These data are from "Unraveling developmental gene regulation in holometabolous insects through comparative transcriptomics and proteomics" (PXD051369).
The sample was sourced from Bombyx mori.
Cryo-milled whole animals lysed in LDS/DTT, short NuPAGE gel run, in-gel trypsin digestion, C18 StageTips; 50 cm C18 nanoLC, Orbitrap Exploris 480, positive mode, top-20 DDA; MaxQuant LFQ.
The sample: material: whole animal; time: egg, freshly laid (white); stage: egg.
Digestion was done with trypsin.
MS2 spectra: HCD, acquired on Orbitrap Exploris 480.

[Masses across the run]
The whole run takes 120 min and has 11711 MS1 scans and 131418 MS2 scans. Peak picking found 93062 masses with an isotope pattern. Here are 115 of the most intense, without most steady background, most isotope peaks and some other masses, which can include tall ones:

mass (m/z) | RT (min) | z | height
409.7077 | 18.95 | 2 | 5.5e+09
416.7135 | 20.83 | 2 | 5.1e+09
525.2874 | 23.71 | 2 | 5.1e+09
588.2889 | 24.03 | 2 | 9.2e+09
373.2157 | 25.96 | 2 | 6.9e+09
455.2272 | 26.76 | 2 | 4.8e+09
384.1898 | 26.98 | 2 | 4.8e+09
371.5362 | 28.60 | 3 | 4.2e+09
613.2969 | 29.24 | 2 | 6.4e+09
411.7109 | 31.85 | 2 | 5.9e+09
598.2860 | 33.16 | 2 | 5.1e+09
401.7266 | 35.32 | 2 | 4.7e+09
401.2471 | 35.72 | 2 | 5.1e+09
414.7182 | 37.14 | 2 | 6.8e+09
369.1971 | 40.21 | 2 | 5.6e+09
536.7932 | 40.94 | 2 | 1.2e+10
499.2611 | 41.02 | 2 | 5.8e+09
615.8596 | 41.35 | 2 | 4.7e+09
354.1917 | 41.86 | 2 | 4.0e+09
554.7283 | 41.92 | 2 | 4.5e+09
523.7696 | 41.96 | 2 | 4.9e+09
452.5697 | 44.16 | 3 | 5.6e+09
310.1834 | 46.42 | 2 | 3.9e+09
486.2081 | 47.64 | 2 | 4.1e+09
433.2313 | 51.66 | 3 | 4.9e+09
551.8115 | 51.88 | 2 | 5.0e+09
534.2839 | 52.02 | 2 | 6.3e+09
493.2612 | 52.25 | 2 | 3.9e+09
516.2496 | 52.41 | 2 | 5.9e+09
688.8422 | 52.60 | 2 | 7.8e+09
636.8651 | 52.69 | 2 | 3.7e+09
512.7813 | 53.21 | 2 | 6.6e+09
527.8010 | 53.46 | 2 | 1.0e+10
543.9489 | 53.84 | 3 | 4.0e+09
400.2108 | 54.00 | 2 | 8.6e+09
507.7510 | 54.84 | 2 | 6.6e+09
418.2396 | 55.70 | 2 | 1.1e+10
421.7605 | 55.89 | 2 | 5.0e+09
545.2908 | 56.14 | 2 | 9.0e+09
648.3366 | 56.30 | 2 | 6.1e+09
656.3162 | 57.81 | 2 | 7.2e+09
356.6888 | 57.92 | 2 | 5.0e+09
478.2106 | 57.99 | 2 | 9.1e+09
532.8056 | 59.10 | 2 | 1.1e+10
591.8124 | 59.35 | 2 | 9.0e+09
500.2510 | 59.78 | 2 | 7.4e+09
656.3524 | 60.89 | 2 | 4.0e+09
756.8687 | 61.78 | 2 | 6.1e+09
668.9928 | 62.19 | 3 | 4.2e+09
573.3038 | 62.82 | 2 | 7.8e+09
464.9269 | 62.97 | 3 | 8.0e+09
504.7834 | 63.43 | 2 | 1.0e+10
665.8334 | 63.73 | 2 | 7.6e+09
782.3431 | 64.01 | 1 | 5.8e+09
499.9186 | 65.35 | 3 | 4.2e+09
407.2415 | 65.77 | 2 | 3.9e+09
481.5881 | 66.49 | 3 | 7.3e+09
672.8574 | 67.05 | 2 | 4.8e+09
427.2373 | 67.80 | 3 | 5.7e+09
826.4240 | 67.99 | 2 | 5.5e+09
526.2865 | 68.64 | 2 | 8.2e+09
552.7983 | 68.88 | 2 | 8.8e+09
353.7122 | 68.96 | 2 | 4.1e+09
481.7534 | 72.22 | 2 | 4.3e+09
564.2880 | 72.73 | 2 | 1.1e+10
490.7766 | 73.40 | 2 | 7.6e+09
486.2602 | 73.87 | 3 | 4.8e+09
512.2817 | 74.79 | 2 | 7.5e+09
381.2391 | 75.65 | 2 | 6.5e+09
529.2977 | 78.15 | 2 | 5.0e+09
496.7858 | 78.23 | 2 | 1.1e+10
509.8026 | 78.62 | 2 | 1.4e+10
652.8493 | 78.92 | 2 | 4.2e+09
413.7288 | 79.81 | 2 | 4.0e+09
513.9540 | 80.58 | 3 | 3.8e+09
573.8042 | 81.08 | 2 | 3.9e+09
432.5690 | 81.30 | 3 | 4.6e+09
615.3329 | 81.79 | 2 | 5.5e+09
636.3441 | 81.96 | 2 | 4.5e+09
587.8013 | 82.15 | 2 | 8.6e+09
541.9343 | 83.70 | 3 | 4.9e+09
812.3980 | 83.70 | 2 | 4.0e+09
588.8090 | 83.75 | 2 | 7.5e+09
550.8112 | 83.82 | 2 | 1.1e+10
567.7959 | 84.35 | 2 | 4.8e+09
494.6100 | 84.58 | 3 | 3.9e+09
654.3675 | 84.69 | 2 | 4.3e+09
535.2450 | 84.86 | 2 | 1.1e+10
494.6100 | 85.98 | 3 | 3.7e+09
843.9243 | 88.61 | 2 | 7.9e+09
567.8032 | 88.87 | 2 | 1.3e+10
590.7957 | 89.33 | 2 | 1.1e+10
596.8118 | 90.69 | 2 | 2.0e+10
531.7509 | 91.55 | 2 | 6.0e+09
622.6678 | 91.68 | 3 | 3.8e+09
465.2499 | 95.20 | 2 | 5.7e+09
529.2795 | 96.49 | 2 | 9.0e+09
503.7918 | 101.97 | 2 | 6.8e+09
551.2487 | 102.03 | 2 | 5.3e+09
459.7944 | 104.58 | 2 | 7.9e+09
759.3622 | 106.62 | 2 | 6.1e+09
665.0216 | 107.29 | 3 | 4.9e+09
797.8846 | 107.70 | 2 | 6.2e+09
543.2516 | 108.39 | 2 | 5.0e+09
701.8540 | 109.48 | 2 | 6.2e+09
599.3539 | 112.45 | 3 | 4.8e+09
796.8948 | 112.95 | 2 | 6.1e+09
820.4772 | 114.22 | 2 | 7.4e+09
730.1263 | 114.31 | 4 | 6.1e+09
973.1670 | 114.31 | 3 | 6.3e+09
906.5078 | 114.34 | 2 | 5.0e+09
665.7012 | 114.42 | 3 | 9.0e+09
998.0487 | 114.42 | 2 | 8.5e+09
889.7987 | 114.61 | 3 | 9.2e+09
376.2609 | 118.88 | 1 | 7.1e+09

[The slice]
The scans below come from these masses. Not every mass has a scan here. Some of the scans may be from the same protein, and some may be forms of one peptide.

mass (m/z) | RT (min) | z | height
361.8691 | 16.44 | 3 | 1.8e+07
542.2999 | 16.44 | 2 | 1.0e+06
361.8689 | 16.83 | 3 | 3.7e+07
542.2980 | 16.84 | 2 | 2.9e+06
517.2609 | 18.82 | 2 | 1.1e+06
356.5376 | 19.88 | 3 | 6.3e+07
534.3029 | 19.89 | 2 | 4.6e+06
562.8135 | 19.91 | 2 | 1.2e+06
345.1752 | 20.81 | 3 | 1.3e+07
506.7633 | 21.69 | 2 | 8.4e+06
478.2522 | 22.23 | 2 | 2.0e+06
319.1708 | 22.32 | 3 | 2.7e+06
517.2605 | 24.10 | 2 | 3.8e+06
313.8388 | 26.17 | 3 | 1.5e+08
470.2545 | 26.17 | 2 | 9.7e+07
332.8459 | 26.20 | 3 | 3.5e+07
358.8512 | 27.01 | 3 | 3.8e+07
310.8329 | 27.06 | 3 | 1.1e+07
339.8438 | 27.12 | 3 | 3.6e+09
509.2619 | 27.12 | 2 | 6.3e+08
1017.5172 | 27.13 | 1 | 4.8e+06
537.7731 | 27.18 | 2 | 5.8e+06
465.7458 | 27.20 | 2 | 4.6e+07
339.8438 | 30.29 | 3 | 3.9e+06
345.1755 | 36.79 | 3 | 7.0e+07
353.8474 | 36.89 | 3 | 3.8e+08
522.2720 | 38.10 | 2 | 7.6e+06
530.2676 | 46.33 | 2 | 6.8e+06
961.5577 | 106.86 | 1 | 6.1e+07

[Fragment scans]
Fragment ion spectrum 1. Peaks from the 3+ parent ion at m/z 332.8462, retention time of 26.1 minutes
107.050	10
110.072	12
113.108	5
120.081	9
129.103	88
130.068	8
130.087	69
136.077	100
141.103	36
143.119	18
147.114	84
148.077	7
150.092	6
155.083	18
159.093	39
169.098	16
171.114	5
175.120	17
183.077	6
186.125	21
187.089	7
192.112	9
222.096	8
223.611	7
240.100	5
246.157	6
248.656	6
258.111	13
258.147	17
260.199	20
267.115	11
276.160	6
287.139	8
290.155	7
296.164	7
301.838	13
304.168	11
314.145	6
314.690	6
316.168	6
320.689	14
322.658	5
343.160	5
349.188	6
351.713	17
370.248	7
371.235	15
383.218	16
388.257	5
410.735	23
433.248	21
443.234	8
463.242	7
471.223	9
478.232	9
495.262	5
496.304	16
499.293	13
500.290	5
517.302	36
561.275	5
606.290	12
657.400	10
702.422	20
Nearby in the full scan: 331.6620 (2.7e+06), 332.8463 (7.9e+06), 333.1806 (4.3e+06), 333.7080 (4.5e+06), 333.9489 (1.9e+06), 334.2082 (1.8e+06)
Top candidate: MYK[Carbamidomethyl]EQIK
Assignment confidence: 75%
Alternative assignments: something else (25%)
Source protein: Vitellogenin (VG, Q27309), if the peptide is right
Peak annotations: 129.103: y1-H2O+; 130.087: y1-NH3+; 136.077: imm(Y); 147.114: y1+; 260.199: y2+; 267.115: a2+; 351.713: y5++; 370.248: y3-H2O+; 371.235: y3-NH3+; 388.257: y3+; 433.248: y6++; 478.232: internal YK[Carbamidomethyl]E; 499.293: y4-H2O+; 517.302: y4+; 606.290: internal YK[Carbamidomethyl]EQ; 702.422: y5+

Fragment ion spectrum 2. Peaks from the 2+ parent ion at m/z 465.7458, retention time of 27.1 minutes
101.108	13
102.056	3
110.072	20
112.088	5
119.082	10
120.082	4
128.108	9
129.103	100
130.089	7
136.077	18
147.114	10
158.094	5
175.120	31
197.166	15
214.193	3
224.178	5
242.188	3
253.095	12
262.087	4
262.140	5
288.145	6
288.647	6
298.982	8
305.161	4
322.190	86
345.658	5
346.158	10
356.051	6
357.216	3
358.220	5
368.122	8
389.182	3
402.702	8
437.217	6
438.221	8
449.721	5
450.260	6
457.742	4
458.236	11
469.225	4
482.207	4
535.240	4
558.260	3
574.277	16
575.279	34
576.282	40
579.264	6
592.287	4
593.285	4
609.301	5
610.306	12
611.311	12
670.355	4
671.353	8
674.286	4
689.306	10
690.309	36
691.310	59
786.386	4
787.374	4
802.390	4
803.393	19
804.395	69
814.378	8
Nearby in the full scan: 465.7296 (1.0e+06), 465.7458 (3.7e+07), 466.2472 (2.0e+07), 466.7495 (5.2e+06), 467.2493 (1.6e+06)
Top candidate: KLDHDFR
Assignment confidence: 99%
Source protein: Vitellogenin (VG, Q27309)
Peak annotations: 101.108: a1+; 110.072: imm(H); 112.088: imm(R-NH3); 120.082: imm(F); 158.094: y1-NH3+; 175.120: y1+; 214.193: a2+; 224.178: b2-H2O+; 242.188: b2+; 305.161: y2-NH3+; 322.190: y2+; 357.216: b3+; 368.122: internal DHD; 437.217: y3+; 574.277: y4+; 609.301: b5+; 689.306: y5+; 802.390: y6+

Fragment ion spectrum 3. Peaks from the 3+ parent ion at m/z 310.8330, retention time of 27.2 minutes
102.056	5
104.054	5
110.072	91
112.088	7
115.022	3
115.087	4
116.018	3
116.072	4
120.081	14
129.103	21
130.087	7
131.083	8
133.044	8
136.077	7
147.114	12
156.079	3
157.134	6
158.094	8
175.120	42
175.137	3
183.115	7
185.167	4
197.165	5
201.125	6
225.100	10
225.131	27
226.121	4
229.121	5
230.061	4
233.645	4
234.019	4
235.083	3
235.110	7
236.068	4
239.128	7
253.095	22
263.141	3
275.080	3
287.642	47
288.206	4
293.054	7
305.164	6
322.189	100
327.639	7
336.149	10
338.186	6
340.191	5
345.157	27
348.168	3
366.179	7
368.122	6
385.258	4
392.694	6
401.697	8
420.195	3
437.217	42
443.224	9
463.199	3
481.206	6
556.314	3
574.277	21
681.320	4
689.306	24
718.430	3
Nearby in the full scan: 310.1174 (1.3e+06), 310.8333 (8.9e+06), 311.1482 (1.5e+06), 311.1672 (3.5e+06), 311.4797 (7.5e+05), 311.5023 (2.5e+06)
The same neutral mass as scan 2, at another charge and at about the same time. Shared peaks include scan 2's y1+, y2+, y3+, y4+ and y5+.
Top candidate: KLDHDFR
Assignment confidence: 99%
Source protein: Vitellogenin (VG, Q27309)
Peak annotations: 110.072: imm(H); 112.088: imm(R-NH3); 120.081: imm(F); 158.094: y1-NH3+; 175.120: y1+; 201.125: internal LD-CO; 225.100: internal DH-CO; 229.121: internal LD; 239.128: b4-NH3++; 253.095: internal DH; 287.642: y4++; 305.164: y2-NH3+; 322.189: y2+; 336.149: y5-H2O++; 340.191: b3-NH3+; 345.157: y5++; 366.179: internal LDH; 368.122: internal DHD; 392.694: y6-H2O++; 401.697: y6++; 420.195: y3-NH3+; 437.217: y3+; 481.206: internal LDHD; 574.277: y4+; 689.306: y5+

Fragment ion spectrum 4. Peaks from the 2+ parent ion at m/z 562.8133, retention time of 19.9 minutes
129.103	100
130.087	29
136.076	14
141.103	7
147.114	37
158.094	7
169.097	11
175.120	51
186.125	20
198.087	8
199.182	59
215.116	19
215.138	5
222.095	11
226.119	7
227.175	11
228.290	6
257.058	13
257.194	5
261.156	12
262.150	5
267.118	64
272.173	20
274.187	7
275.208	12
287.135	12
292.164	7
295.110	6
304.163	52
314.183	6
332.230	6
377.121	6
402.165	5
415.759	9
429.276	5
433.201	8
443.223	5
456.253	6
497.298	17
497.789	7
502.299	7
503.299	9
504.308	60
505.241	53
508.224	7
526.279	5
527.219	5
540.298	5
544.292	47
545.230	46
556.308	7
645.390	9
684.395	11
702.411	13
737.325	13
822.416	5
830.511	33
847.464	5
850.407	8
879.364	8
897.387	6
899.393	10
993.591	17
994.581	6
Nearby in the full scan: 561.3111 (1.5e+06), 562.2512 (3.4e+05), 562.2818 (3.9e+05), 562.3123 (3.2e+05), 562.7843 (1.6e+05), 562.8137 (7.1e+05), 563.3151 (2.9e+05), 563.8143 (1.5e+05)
Top candidate: MYKE[Carbamidomethyl]QIKK
Assignment confidence: 40%
Alternative assignments: MYK[Carbamidomethyl]EQIKK (35%); something else (25%)
The site of the modification is ambiguous.
Source protein: Vitellogenin (VG, Q27309), if the peptide is right
Peak annotations, taking the likeliest candidate: 129.103: y1-H2O+; 130.087: y1-NH3+; 136.076: imm(Y); 147.114: y1+; 267.118: a2+; 275.208: y2+; 295.110: b2+; 415.759: y6++; 443.223: internal KE[Carbamidomethyl]Q; 497.298: y7++; 556.308: internal KE[Carbamidomethyl]QI; 684.395: y5-H2O+; 702.411: y5+; 737.325: b5+; 822.416: a6+; 830.511: y6+; 850.407: b6+; 993.591: y7+

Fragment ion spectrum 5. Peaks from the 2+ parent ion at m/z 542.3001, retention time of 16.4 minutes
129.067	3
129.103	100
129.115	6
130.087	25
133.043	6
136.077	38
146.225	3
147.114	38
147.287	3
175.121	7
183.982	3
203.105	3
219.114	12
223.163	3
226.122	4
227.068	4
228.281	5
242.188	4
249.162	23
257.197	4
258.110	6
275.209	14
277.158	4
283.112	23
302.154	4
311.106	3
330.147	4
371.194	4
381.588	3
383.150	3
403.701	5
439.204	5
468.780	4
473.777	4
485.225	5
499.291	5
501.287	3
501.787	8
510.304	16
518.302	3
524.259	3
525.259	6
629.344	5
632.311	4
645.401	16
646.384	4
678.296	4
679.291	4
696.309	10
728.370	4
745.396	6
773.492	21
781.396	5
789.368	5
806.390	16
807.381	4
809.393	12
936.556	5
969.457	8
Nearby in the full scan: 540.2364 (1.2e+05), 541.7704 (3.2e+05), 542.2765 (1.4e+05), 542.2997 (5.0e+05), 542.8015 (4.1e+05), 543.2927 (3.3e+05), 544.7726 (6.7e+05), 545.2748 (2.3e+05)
Top candidate: M[Oxidation]YKEQIKK
Assignment confidence: 99%
Source protein: Vitellogenin (VG, Q27309)
Peak annotations: 129.103: y1-H2O+; 130.087: y1-NH3+; 136.077: imm(Y); 147.114: y1+; 257.197: y2-H2O+; 275.209: y2+; 283.112: a2+; 311.106: b2+; 371.194: internal EQI; 439.204: b3+; 468.780: y7++; 499.291: internal KEQI; 510.304: prec-CH4SO++; 632.311: b5-CH4SO+; 645.401: y5+; 678.296: b5-H2O+; 696.309: b5+; 745.396: b6-CH4SO+; 773.492: y6+; 781.396: a6+; 809.393: b6+; 936.556: y7+

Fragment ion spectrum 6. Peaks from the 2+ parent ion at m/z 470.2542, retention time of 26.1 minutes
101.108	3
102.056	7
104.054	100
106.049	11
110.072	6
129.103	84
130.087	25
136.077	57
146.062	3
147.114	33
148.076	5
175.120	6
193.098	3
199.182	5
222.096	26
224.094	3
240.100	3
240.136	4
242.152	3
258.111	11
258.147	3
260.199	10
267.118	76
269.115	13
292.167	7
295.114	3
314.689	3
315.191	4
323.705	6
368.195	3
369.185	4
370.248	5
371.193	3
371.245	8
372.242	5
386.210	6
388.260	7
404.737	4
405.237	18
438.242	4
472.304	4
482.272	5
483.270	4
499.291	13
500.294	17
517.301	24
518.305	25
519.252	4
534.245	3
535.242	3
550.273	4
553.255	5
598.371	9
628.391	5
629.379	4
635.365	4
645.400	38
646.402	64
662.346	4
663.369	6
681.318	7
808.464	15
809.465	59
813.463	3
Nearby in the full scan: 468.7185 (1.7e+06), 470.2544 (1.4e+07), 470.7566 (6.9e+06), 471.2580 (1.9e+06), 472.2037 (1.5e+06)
Top candidate: MYKEQIK
Assignment confidence: 99%
Source protein: Vitellogenin (VG, Q27309)
Peak annotations: 101.108: imm(K); 102.056: imm(E); 104.054: imm(M); 129.103: y1-H2O+; 130.087: y1-NH3+; 136.077: imm(Y); 147.114: y1+; 240.100: internal EQ-H2O; 240.136: internal KE-H2O; 242.152: internal QI; 258.111: internal EQ; 258.147: internal KE; 260.199: y2+; 267.118: a2+; 292.167: internal YK; 295.114: b2+; 314.689: y5-NH3++; 368.195: internal KEQ-H2O; 370.248: y3-H2O+; 371.193: internal EQI; 386.210: internal KEQ; 388.260: y3+; 404.737: y6++; 499.291: y4-H2O+; 517.301: y4+; 534.245: b4-H2O+; 645.400: y5+; 808.464: y6+

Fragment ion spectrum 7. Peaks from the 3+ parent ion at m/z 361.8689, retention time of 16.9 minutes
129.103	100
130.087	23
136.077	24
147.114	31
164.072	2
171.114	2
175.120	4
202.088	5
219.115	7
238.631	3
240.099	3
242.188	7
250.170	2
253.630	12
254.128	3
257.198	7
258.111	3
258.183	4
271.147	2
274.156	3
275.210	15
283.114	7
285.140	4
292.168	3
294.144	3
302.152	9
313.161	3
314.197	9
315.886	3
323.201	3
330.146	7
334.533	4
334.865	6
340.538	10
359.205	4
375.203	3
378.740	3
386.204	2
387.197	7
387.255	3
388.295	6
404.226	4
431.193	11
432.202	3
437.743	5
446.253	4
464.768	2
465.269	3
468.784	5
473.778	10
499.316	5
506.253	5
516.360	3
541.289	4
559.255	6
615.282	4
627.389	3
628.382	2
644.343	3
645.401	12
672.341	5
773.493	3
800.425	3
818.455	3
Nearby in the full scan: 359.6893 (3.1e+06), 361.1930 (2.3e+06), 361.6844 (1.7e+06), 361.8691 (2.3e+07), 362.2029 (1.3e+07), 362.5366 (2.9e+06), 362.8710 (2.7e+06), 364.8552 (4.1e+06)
Same neutral mass as scan 5, in a different charge state and at about the same time. Recurring here: that scan's y1+, y2+, y5+, y6+ and y7++.
Top candidate: M[Oxidation]YKEQIKK
Assignment confidence: 99%
Source protein: Vitellogenin (VG, Q27309)
Peak annotations: 129.103: y1-H2O+; 130.087: y1-NH3+; 136.077: imm(Y); 147.114: y1+; 250.170: y4-NH3++; 257.198: y2-H2O+; 258.183: y2-NH3+; 275.210: y2+; 283.114: a2+; 314.197: y5-H2O++; 323.201: y5++; 340.538: prec-CH4SO+++; 375.203: b3-CH4SO+; 378.740: y6-NH3++; 386.204: internal KEQ; 387.255: y6++; 388.295: y3+; 468.784: y7++; 516.360: y4+; 627.389: y5-H2O+; 628.382: y5-NH3+; 645.401: y5+; 773.493: y6+

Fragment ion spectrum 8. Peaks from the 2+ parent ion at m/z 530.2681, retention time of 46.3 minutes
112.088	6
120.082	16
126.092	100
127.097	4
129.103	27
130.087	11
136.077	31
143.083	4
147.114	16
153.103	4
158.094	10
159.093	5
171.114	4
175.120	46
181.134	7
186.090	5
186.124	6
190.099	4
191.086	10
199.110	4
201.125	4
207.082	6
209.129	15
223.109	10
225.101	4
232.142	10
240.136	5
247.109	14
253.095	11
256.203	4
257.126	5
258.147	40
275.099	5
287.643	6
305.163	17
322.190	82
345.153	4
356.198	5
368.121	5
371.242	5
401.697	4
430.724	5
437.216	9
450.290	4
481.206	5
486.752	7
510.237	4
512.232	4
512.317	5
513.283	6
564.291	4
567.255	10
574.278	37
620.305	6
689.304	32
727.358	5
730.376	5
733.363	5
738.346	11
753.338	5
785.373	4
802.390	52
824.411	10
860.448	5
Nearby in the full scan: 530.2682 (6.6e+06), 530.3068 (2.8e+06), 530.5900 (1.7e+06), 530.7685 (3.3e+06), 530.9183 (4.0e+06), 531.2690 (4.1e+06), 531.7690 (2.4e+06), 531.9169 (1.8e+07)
Relative to scan 3, the neutral mass is about 129.04 Da heavier. Shared peaks include that scan's y1+, y2+, y3+, y4+, y4++, y5+, y5++ and y6++.
Top candidate: SK[Acetyl]LDHDFR
Assignment confidence: 80%
Alternative assignments: [Acetyl]-SKLDHDFR (10%)
The site of the modification is ambiguous.
Source protein: Vitellogenin (VG, Q27309)
Peak annotations, taking the likeliest candidate: 112.088: imm(R-NH3); 120.082: imm(F); 126.092: imm(K(ac)-NH3); 127.097: imm(K(ac)-NH3) isotope; 158.094: y1-NH3+; 175.120: y1+; 225.101: internal DH-CO; 240.136: b2-H2O+; 253.095: internal DH; 258.147: b2+; 287.643: y4++; 305.163: y2-NH3+; 322.190: y2+; 345.153: y5++; 368.121: internal DHD; 401.697: y6++; 437.216: y3+; 481.206: internal LDHD; 486.752: y7++; 574.278: y4+; 689.304: y5+; 738.346: b6+; 802.390: y6+

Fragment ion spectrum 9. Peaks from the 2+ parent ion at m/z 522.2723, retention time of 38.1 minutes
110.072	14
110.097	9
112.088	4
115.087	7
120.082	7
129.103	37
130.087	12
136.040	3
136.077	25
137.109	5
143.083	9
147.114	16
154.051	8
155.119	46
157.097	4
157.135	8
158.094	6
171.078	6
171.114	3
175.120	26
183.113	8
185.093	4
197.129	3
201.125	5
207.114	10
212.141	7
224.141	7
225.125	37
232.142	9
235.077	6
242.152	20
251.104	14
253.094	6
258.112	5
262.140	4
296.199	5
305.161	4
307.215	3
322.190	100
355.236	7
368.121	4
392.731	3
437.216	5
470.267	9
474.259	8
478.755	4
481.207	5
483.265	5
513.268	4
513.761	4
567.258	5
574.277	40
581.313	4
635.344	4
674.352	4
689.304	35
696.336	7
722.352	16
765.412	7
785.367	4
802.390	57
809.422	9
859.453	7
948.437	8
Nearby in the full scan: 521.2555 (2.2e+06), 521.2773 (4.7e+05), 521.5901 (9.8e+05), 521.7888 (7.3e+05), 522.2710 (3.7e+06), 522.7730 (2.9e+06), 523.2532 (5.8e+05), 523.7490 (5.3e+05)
Against scan 3, this peptide measures about 113.05 Da heavier. Recurring here: that scan's y1+, y2+, y3+, y4+ and y5+.
Top candidate: [Delta:H(2)C(2)]-SKLDHDFR
Assignment confidence: 70%
Alternative assignments: something else (30%)
Source protein: Vitellogenin (VG, Q27309), if the peptide is right
Peak annotations: 110.072: imm(H); 112.088: imm(R-NH3); 120.082: imm(F); 158.094: y1-NH3+; 175.120: y1+; 224.141: b2-H2O+; 225.125: b2-NH3+; 242.152: b2+; 253.094: internal DH; 305.161: y2-NH3+; 322.190: y2+; 355.236: b3+; 368.121: internal DHD; 437.216: y3+; 470.267: b4+; 481.207: internal LDHD; 513.268: prec-H2O++; 513.761: prec-NH3++; 574.277: y4+; 689.304: y5+; 722.352: b6+; 785.367: y6-NH3+; 802.390: y6+

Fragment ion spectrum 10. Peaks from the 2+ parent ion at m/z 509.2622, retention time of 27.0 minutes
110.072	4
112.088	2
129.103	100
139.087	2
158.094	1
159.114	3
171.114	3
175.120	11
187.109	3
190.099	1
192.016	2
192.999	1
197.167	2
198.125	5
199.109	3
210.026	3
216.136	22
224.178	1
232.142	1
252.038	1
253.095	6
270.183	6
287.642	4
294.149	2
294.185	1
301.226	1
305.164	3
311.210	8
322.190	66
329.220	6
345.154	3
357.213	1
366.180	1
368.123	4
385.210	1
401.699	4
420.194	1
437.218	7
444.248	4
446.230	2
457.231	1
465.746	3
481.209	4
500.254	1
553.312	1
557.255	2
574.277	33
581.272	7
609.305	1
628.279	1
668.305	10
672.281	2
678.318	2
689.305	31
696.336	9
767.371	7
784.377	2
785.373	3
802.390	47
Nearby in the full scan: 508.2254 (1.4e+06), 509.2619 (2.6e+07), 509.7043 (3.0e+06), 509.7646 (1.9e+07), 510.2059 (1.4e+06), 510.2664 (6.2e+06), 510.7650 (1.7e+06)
Compared with scan 3, this peptide measures about 87.03 Da heavier. Shared peaks include scan 3's y1+, y2+, y3+, y4+, y4++, y5+, y5++ and y6++.
Top candidate: SKLDHDFR
Assignment confidence: 99%
Source protein: Vitellogenin (VG, Q27309)
Peak annotations: 110.072: imm(H); 112.088: imm(R-NH3); 158.094: y1-NH3+; 175.120: y1+; 198.125: b2-H2O+; 199.109: b2-NH3+; 216.136: b2+; 253.095: internal DH; 287.642: y4++; 301.226: a3+; 305.164: y2-NH3+; 311.210: b3-H2O+; 322.190: y2+; 329.220: b3+; 345.154: y5++; 357.213: internal KLD; 366.180: internal LDH; 368.123: internal DHD; 401.699: y6++; 420.194: y3-NH3+; 437.218: y3+; 444.248: b4+; 457.231: y7-NH3++; 465.746: y7++; 481.209: internal LDHD; 500.254: prec-H2O++; 557.255: y4-NH3+; 574.277: y4+; 672.281: y5-NH3+; 678.318: b6-H2O+; 689.305: y5+; 696.336: b6+; 784.377: y6-H2O+; 802.390: y6+

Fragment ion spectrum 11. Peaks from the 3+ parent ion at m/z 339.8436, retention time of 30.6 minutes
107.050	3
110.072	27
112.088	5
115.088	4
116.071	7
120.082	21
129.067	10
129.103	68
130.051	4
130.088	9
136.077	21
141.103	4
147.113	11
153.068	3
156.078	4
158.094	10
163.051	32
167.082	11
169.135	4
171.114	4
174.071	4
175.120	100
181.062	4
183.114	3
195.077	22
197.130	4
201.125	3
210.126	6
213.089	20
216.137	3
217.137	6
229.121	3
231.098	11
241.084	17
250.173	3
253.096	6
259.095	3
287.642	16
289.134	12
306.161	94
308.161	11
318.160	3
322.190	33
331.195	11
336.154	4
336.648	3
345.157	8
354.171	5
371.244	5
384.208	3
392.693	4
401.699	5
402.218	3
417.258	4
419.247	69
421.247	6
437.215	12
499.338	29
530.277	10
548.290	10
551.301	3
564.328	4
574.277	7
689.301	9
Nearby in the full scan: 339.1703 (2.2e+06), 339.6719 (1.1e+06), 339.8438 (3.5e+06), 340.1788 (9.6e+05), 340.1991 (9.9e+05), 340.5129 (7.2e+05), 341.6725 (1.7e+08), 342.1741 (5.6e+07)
The same neutral mass as scan 10, in a different charge state, but 4 min later. Recurring here: scan 10's y1+, y2+, y3+, y4+, y4++, y5+, y5++ and y6++.
Top candidate: SKLDHDFR
Assignment confidence: 98%
Source protein: Vitellogenin (VG, Q27309)
Peak annotations: 110.072: imm(H); 112.088: imm(R-NH3); 120.082: imm(F); 158.094: y1-NH3+; 175.120: y1+; 216.137: b2+; 287.642: y4++; 322.190: y2+; 336.154: y5-H2O++; 345.157: y5++; 392.693: y6-H2O++; 401.699: y6++; 437.215: y3+; 574.277: y4+; 689.301: y5+

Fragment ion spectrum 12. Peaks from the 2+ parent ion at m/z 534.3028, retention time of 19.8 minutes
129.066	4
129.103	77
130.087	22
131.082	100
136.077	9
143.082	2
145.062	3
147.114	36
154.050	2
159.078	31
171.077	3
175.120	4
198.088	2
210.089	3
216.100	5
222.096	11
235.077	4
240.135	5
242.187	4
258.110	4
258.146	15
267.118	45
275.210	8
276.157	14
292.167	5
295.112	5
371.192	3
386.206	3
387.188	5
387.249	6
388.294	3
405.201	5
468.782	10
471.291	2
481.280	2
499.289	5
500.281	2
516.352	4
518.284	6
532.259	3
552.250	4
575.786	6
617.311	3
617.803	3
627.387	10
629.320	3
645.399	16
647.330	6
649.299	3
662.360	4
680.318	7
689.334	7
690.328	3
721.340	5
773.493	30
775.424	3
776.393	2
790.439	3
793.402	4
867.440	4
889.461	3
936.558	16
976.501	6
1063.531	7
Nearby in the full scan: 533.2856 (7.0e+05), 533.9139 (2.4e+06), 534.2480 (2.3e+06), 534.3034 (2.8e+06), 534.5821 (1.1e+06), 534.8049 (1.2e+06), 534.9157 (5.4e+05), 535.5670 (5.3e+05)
Against scan 7, this peptide measures about 15.99 Da lighter. Recurring here: that scan's y1+, y2+, y3+, y4+, y5+, y6+, y6++ and y7++.
Top candidate: MYKEQIKK
Assignment confidence: 99%
Source protein: Vitellogenin (VG, Q27309)
Peak annotations: 129.103: y1-H2O+; 130.087: y1-NH3+; 136.077: imm(Y); 147.114: y1+; 267.118: a2+; 275.210: y2+; 295.112: b2+; 386.206: internal KEQ; 387.249: y6++; 388.294: y3+; 405.201: b3-H2O+; 468.782: y7++; 499.289: internal KEQI; 516.352: y4+; 552.250: b4+; 627.387: y5-H2O+; 645.399: y5+; 680.318: b5+; 773.493: y6+; 793.402: b6+; 936.558: y7+

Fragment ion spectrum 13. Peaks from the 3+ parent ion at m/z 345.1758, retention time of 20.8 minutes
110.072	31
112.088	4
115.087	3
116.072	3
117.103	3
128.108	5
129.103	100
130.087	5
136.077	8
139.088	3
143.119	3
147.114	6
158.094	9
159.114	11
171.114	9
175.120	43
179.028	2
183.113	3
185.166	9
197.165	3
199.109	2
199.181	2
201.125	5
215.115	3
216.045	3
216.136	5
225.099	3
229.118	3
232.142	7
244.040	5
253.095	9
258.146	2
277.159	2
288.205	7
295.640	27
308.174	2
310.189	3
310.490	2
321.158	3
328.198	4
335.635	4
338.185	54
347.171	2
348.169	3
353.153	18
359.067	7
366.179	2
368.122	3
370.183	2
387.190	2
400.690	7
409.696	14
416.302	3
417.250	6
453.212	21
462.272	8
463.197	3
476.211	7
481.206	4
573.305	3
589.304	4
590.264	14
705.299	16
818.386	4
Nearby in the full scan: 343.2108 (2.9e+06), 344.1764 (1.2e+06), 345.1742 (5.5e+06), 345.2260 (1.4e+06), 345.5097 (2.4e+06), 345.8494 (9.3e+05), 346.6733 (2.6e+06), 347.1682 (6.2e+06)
Top candidate: no reliable match

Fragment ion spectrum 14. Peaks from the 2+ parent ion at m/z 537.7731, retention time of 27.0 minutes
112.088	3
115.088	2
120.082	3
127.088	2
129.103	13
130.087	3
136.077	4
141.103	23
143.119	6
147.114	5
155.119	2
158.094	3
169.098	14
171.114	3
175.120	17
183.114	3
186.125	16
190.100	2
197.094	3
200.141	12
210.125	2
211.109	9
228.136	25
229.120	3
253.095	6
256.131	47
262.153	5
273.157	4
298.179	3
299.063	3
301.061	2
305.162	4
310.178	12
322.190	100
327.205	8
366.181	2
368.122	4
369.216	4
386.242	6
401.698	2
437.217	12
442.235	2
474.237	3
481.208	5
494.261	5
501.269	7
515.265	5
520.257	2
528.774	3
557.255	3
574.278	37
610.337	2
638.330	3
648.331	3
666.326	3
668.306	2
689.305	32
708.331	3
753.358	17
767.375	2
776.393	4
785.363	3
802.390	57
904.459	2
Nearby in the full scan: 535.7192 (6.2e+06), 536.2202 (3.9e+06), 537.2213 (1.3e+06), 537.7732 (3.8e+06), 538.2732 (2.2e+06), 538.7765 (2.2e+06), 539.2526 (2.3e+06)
Relative to scan 10, the neutral mass is about 57.02 Da heavier. The peaks in common include scan 10's y1+, y2+, y3+, y4+, y5+, y6+ and y6++. Moved by the same mass, divided by the ion's charge: that scan's b2+ to 273.157, b3+ to 386.242, b4+ to 501.269, b6+ to 753.358, y7++ to 494.261.
Top candidate: SK[Carbamidomethyl]LDHDFR
Assignment confidence: 70%
Alternative assignments: something else (30%)
Source protein: Vitellogenin (VG, Q27309), if the peptide is right
Peak annotations: 112.088: imm(R-NH3); 120.082: imm(F); 158.094: y1-NH3+; 175.120: y1+; 229.120: internal LD; 253.095: internal DH; 256.131: b2-NH3+; 273.157: b2+; 305.162: y2-NH3+; 322.190: y2+; 366.181: internal LDH; 368.122: internal DHD; 369.216: b3-NH3+; 386.242: b3+; 401.698: y6++; 437.217: y3+; 481.208: internal LDHD; 494.261: y7++; 501.269: b4+; 557.255: y4-NH3+; 574.278: y4+; 610.337: a5+; 638.330: b5+; 689.305: y5+; 753.358: b6+; 785.363: y6-NH3+; 802.390: y6+

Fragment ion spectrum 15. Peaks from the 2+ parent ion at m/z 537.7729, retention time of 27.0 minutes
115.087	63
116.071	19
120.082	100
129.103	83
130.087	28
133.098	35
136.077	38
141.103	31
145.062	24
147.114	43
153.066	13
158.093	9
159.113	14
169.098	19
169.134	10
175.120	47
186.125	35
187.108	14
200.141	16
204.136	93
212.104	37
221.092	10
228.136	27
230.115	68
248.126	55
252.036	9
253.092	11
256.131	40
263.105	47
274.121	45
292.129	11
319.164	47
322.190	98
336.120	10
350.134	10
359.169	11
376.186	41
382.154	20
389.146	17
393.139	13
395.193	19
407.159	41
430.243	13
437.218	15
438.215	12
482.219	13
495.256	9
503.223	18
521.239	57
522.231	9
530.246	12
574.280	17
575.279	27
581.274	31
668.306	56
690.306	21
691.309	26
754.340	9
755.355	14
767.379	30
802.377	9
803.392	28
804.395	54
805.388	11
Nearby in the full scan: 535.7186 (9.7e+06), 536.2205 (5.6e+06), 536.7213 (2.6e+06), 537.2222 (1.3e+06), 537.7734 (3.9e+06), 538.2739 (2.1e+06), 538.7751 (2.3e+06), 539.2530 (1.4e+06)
Against scan 10, this peptide measures about 57.02 Da heavier. Shared peaks include scan 10's y1+, y2+, y3+ and y4+.
Top candidate: SK[Carbamidomethyl]LDHDFR
Assignment confidence: 75%
Alternative assignments: [Carbamidomethyl]-SKLDHDFR (10%); something else (15%)
The site of the modification is ambiguous.
Source protein: Vitellogenin (VG, Q27309)
Peak annotations, taking the likeliest candidate: 120.082: imm(F); 158.093: y1-NH3+; 175.120: y1+; 256.131: b2-NH3+; 322.190: y2+; 437.218: y3+; 574.280: y4+

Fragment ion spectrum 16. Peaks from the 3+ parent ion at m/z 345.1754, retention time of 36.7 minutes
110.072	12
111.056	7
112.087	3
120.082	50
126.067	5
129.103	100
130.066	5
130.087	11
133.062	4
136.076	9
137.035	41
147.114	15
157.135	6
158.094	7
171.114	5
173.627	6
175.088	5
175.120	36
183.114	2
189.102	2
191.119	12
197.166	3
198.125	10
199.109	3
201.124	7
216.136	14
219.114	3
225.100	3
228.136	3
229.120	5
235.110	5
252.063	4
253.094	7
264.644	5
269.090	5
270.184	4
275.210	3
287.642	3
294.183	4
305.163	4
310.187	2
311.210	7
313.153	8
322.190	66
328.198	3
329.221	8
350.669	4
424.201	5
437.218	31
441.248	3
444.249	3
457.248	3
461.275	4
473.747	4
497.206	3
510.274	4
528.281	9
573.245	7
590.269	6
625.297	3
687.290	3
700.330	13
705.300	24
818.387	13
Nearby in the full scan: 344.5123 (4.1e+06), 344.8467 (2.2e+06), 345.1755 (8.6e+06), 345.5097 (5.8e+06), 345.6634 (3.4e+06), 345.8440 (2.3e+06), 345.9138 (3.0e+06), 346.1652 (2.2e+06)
Relative to scan 10, the neutral mass is about 15.99 Da heavier. Recurring here: that scan's b2+, b3+, b4+, y1+, y2+ and y3+. Shifted by that mass, divided by the ion's charge: that scan's y4+ to 590.269, y5+ to 705.300, y6+ to 818.387, y7++ to 473.747.
Top candidate: SKLDH[Oxidation]DFR
Assignment confidence: 90%
Source protein: Vitellogenin (VG, Q27309)
Peak annotations: 110.072: imm(H); 112.087: imm(R-NH3); 120.082: imm(F); 158.094: y1-NH3+; 175.120: y1+; 198.125: b2-H2O+; 199.109: b2-NH3+; 201.124: internal LD-CO; 216.136: b2+; 219.114: y3++; 229.120: internal LD; 269.090: internal DH[Oxidation]; 305.163: y2-NH3+; 311.210: b3-H2O+; 322.190: y2+; 329.221: b3+; 437.218: y3+; 444.249: b4+; 473.747: y7++; 497.206: internal LDH[Oxidation]D; 510.274: internal KLDH[Oxidation]; 573.245: y4-NH3+; 590.269: y4+; 687.290: y5-H2O+; 705.300: y5+; 818.387: y6+

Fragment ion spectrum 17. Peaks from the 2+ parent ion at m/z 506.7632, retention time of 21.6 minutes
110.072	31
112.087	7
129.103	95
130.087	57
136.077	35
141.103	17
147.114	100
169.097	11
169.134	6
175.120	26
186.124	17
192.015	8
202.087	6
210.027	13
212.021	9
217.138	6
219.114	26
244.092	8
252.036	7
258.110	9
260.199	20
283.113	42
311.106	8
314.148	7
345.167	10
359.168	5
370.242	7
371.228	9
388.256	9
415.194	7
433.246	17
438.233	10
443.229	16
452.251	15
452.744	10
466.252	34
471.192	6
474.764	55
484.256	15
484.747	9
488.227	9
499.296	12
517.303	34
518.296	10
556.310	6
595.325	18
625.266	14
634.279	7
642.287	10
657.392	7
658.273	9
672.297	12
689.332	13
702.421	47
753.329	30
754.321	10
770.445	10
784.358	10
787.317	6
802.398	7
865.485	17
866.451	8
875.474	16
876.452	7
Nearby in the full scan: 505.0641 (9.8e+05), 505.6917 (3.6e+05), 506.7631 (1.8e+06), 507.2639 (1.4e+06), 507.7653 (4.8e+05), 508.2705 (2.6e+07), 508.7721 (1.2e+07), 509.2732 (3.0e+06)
Compared with scan 7, this peptide measures about 71.07 Da lighter. Recurring here: that scan's y1+. Moved by the same mass, divided by the ion's charge: that scan's y6+ to 702.421 (y5+ here), y7++ to 433.246 (y6++ here).
Top candidate: M[Oxidation]YK[Carbamidomethyl]EQIK
Assignment confidence: 75%
Alternative assignments: something else (25%)
Source protein: Vitellogenin (VG, Q27309), if the peptide is right
Peak annotations: 129.103: y1-H2O+; 130.087: y1-NH3+; 136.077: imm(Y); 147.114: y1+; 260.199: y2+; 283.113: a2+; 311.106: b2+; 371.228: y3-NH3+; 388.256: y3+; 433.246: y6++; 443.229: internal K[Carbamidomethyl]EQ; 474.764: prec-CH4SO++; 499.296: y4-H2O+; 517.303: y4+; 556.310: internal K[Carbamidomethyl]EQI; 625.266: b4+; 689.332: b5-CH4SO+; 702.421: y5+; 753.329: b5+; 865.485: y6+

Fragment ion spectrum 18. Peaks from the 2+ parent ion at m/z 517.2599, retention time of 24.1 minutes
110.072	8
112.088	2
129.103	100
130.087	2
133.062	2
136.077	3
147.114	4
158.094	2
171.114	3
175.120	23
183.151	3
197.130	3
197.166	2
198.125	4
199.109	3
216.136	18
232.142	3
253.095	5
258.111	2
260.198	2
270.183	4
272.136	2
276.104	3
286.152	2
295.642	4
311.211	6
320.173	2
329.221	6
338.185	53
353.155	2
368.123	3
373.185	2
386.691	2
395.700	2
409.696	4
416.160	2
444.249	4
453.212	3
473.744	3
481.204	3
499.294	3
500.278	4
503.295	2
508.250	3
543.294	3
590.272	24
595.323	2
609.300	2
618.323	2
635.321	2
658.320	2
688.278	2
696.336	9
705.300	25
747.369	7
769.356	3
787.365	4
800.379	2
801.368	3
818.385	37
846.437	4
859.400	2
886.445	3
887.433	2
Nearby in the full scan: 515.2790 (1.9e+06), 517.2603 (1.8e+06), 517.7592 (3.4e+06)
Top candidate: unassigned

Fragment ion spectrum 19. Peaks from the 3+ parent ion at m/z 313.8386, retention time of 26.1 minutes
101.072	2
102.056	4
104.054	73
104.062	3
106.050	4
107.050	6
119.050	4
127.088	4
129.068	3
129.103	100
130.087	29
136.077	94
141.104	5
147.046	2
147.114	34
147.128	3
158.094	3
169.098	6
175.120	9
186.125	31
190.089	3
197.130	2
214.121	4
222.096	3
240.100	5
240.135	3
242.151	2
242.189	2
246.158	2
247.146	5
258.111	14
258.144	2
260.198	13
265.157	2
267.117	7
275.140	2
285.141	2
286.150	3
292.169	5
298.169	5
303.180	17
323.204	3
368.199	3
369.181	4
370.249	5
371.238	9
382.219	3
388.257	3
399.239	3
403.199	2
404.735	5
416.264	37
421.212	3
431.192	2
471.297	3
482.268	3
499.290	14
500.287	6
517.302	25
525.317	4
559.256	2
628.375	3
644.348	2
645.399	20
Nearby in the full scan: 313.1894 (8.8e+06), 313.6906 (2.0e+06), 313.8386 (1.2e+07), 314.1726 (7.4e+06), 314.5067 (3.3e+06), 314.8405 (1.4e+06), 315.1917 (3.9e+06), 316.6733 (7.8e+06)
Same neutral mass as scan 6, in a different charge state and at about the same time. Recurring here: scan 6's y1+, y2+, y3+, y4+, y5+ and y6++.
Top candidate: MYKEQIK
Assignment confidence: 99%
Source protein: Vitellogenin (VG, Q27309)
Peak annotations: 101.072: imm(Q); 102.056: imm(E); 104.054: imm(M); 129.103: y1-H2O+; 130.087: y1-NH3+; 136.077: imm(Y); 147.114: y1+; 240.100: internal EQ-H2O; 242.151: internal QI; 242.189: y2-H2O+; 258.111: internal EQ; 260.198: y2+; 267.117: a2+; 292.169: internal YK; 323.204: y5++; 370.249: y3-H2O+; 388.257: y3+; 403.199: internal YKE-H2O; 404.735: y6++; 421.212: internal YKE; 499.290: y4-H2O+; 517.302: y4+; 628.375: y5-NH3+; 645.399: y5+

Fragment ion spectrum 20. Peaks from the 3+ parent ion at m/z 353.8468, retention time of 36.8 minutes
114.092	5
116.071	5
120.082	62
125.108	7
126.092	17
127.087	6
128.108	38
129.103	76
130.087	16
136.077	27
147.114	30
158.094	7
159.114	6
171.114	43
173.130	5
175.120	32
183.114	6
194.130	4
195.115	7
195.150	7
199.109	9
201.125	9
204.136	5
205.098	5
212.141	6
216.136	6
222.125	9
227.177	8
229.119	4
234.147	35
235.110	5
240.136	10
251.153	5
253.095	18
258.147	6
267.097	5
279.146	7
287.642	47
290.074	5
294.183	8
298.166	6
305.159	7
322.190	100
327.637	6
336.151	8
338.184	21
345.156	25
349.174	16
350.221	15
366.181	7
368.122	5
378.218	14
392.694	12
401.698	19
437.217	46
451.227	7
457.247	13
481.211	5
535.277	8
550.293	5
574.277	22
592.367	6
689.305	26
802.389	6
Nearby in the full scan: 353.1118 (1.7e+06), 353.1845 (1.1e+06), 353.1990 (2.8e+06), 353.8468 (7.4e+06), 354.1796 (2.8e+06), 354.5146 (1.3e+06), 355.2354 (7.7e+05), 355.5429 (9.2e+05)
Compared with scan 10, this peptide measures about 42.01 Da heavier. Recurring here: scan 10's y2+, y3+, y4+, y4++, y5+, y5++, y6+ and y6++. Shifted by that mass: scan 10's b2+ to 258.147.
Top candidate: [Acetyl]-SKLDHDFR
Assignment confidence: 75%
Alternative assignments: SK[Acetyl]LDHDFR (10%); something else (15%)
The site of the modification is ambiguous.
Source protein: Vitellogenin (VG, Q27309)
Peak annotations, taking the likeliest candidate: 120.082: imm(F); 158.094: y1-NH3+; 175.120: y1+; 201.125: internal LD-CO; 229.119: internal LD; 240.136: b2-H2O+; 253.095: internal DH; 258.147: b2+; 287.642: y4++; 305.159: y2-NH3+; 322.190: y2+; 336.151: y5-H2O++; 345.156: y5++; 366.181: internal LDH; 368.122: internal DHD; 392.694: y6-H2O++; 401.698: y6++; 437.217: y3+; 481.211: internal LDHD; 574.277: y4+; 689.305: y5+; 802.389: y6+

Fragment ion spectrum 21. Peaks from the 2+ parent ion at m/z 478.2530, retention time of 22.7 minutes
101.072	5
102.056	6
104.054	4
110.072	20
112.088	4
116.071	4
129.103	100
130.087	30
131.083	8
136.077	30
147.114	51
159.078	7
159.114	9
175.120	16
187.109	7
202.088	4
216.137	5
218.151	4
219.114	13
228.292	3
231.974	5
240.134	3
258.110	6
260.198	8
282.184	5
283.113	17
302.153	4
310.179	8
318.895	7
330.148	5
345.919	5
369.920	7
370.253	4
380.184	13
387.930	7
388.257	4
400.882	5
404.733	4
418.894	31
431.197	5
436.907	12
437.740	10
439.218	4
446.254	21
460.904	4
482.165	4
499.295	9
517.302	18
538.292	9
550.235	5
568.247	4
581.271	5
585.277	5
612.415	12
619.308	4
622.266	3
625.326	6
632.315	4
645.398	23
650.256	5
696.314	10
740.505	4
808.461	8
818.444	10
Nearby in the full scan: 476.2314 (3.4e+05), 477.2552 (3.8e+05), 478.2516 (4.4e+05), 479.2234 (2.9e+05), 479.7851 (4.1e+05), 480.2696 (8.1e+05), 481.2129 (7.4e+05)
Relative to scan 19, the neutral mass is about 16.00 Da heavier. Recurring here: scan 19's y1+, y2+, y3+, y4+, y5+ and y6++.
Top candidate: M[Oxidation]YKEQIK
Assignment confidence: 99%
Source protein: Vitellogenin (VG, Q27309)
Peak annotations: 101.072: imm(Q); 102.056: imm(E); 104.054: imm(M); 129.103: y1-H2O+; 130.087: y1-NH3+; 136.077: imm(Y); 147.114: y1+; 260.198: y2+; 283.113: a2+; 388.257: y3+; 404.733: y6++; 446.254: prec-CH4SO++; 499.295: y4-H2O+; 517.302: y4+; 550.235: b4-H2O+; 568.247: b4+; 645.398: y5+; 808.461: y6+

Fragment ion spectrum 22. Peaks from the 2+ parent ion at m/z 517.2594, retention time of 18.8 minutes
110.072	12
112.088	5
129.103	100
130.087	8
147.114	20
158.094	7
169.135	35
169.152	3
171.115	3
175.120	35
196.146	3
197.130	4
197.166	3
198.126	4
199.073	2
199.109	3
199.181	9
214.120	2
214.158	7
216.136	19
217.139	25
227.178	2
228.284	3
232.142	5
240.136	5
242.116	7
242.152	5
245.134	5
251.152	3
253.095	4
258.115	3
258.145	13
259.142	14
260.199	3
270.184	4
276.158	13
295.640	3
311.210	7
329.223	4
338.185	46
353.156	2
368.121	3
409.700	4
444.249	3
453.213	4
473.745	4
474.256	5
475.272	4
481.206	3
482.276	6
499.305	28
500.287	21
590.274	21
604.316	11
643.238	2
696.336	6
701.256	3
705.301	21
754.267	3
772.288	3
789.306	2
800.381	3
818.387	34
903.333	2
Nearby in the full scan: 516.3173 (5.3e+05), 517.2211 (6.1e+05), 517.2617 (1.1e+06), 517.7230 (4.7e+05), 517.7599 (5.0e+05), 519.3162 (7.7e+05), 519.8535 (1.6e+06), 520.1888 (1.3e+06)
Top candidate: none found

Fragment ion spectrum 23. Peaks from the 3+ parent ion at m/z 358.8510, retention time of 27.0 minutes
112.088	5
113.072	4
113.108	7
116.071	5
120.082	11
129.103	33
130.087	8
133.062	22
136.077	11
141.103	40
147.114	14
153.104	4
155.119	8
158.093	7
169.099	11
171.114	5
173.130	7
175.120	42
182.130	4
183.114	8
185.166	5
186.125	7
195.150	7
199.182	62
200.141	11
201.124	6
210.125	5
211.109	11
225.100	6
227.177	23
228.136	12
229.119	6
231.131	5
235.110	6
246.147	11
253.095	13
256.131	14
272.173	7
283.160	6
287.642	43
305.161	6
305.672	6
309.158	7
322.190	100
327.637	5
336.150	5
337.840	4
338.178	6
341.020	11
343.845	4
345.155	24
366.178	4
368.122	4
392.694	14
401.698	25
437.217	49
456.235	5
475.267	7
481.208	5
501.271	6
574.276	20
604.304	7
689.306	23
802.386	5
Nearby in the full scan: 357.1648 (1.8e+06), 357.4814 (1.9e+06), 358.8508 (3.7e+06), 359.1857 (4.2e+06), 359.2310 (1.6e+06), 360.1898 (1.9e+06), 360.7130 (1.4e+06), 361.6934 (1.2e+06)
Top candidate: SK[Carbamidomethyl]LDHDFR
Assignment confidence: 45%
Alternative assignments: [Carbamidomethyl]-SKLDHDFR (30%); something else (25%)
The site of the modification is ambiguous.
Source protein: Vitellogenin (VG, Q27309), if the peptide is right
Peak annotations, taking the likeliest candidate: 112.088: imm(R-NH3); 120.082: imm(F); 158.093: y1-NH3+; 175.120: y1+; 201.124: internal LD-CO; 225.100: internal DH-CO; 229.119: internal LD; 253.095: internal DH; 256.131: b2-NH3+; 287.642: y4++; 305.161: y2-NH3+; 322.190: y2+; 336.150: y5-H2O++; 345.155: y5++; 366.178: internal LDH; 368.122: internal DHD; 392.694: y6-H2O++; 401.698: y6++; 437.217: y3+; 481.208: internal LDHD; 501.271: b4+; 574.276: y4+; 689.306: y5+; 802.386: y6+

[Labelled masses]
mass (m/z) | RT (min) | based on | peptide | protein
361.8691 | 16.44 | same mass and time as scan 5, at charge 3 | M[Oxidation]YKEQIKK | VG
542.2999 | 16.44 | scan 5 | M[Oxidation]YKEQIKK | VG
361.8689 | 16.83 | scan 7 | M[Oxidation]YKEQIKK | VG
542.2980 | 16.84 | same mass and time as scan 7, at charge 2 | M[Oxidation]YKEQIKK | VG
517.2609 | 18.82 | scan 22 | unknown | -
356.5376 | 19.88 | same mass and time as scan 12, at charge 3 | MYKEQIKK | VG
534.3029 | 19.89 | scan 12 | MYKEQIKK | VG
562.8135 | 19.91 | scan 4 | MYKE[Carbamidomethyl]QIKK (only a guess) | VG, if the peptide is right
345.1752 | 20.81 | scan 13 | unknown | -
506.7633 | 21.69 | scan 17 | M[Oxidation]YK[Carbamidomethyl]EQIK (uncertain) | VG, if the peptide is right
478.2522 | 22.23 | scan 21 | M[Oxidation]YKEQIK | VG
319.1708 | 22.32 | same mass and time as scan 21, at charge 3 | M[Oxidation]YKEQIK | VG
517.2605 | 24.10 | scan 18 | unknown | -
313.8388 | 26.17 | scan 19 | MYKEQIK | VG
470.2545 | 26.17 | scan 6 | MYKEQIK | VG
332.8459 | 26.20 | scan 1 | MYK[Carbamidomethyl]EQIK (uncertain) | VG, if the peptide is right
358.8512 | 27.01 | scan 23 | SK[Carbamidomethyl]LDHDFR (only a guess) | VG, if the peptide is right
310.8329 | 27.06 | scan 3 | KLDHDFR | VG
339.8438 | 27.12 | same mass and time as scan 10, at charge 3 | SKLDHDFR | VG
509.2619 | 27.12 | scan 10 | SKLDHDFR | VG
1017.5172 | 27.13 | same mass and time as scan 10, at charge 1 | SKLDHDFR | VG
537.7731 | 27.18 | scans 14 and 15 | SK[Carbamidomethyl]LDHDFR (site uncertain) | VG
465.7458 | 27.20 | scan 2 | KLDHDFR | VG
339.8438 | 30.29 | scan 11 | SKLDHDFR | VG
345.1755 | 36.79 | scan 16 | SKLDH[Oxidation]DFR | VG
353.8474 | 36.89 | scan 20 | [Acetyl]-SKLDHDFR (site uncertain) | VG
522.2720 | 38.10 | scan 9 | [Delta:H(2)C(2)]-SKLDHDFR (uncertain) | VG, if the peptide is right
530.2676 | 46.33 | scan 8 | SK[Acetyl]LDHDFR (site uncertain) | VG
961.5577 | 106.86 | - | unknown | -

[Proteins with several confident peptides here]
- Scans 2, 3, 5, 6, 7, 8, 10, 11, 12, 15, 16, 19, 20 and 21: 4 peptides of Vitellogenin (VG, Q27309). These scans cover residues 1744-1759 of its 1782 residues. Scans 1, 4, 9, 14, 17 and 23 may belong here too.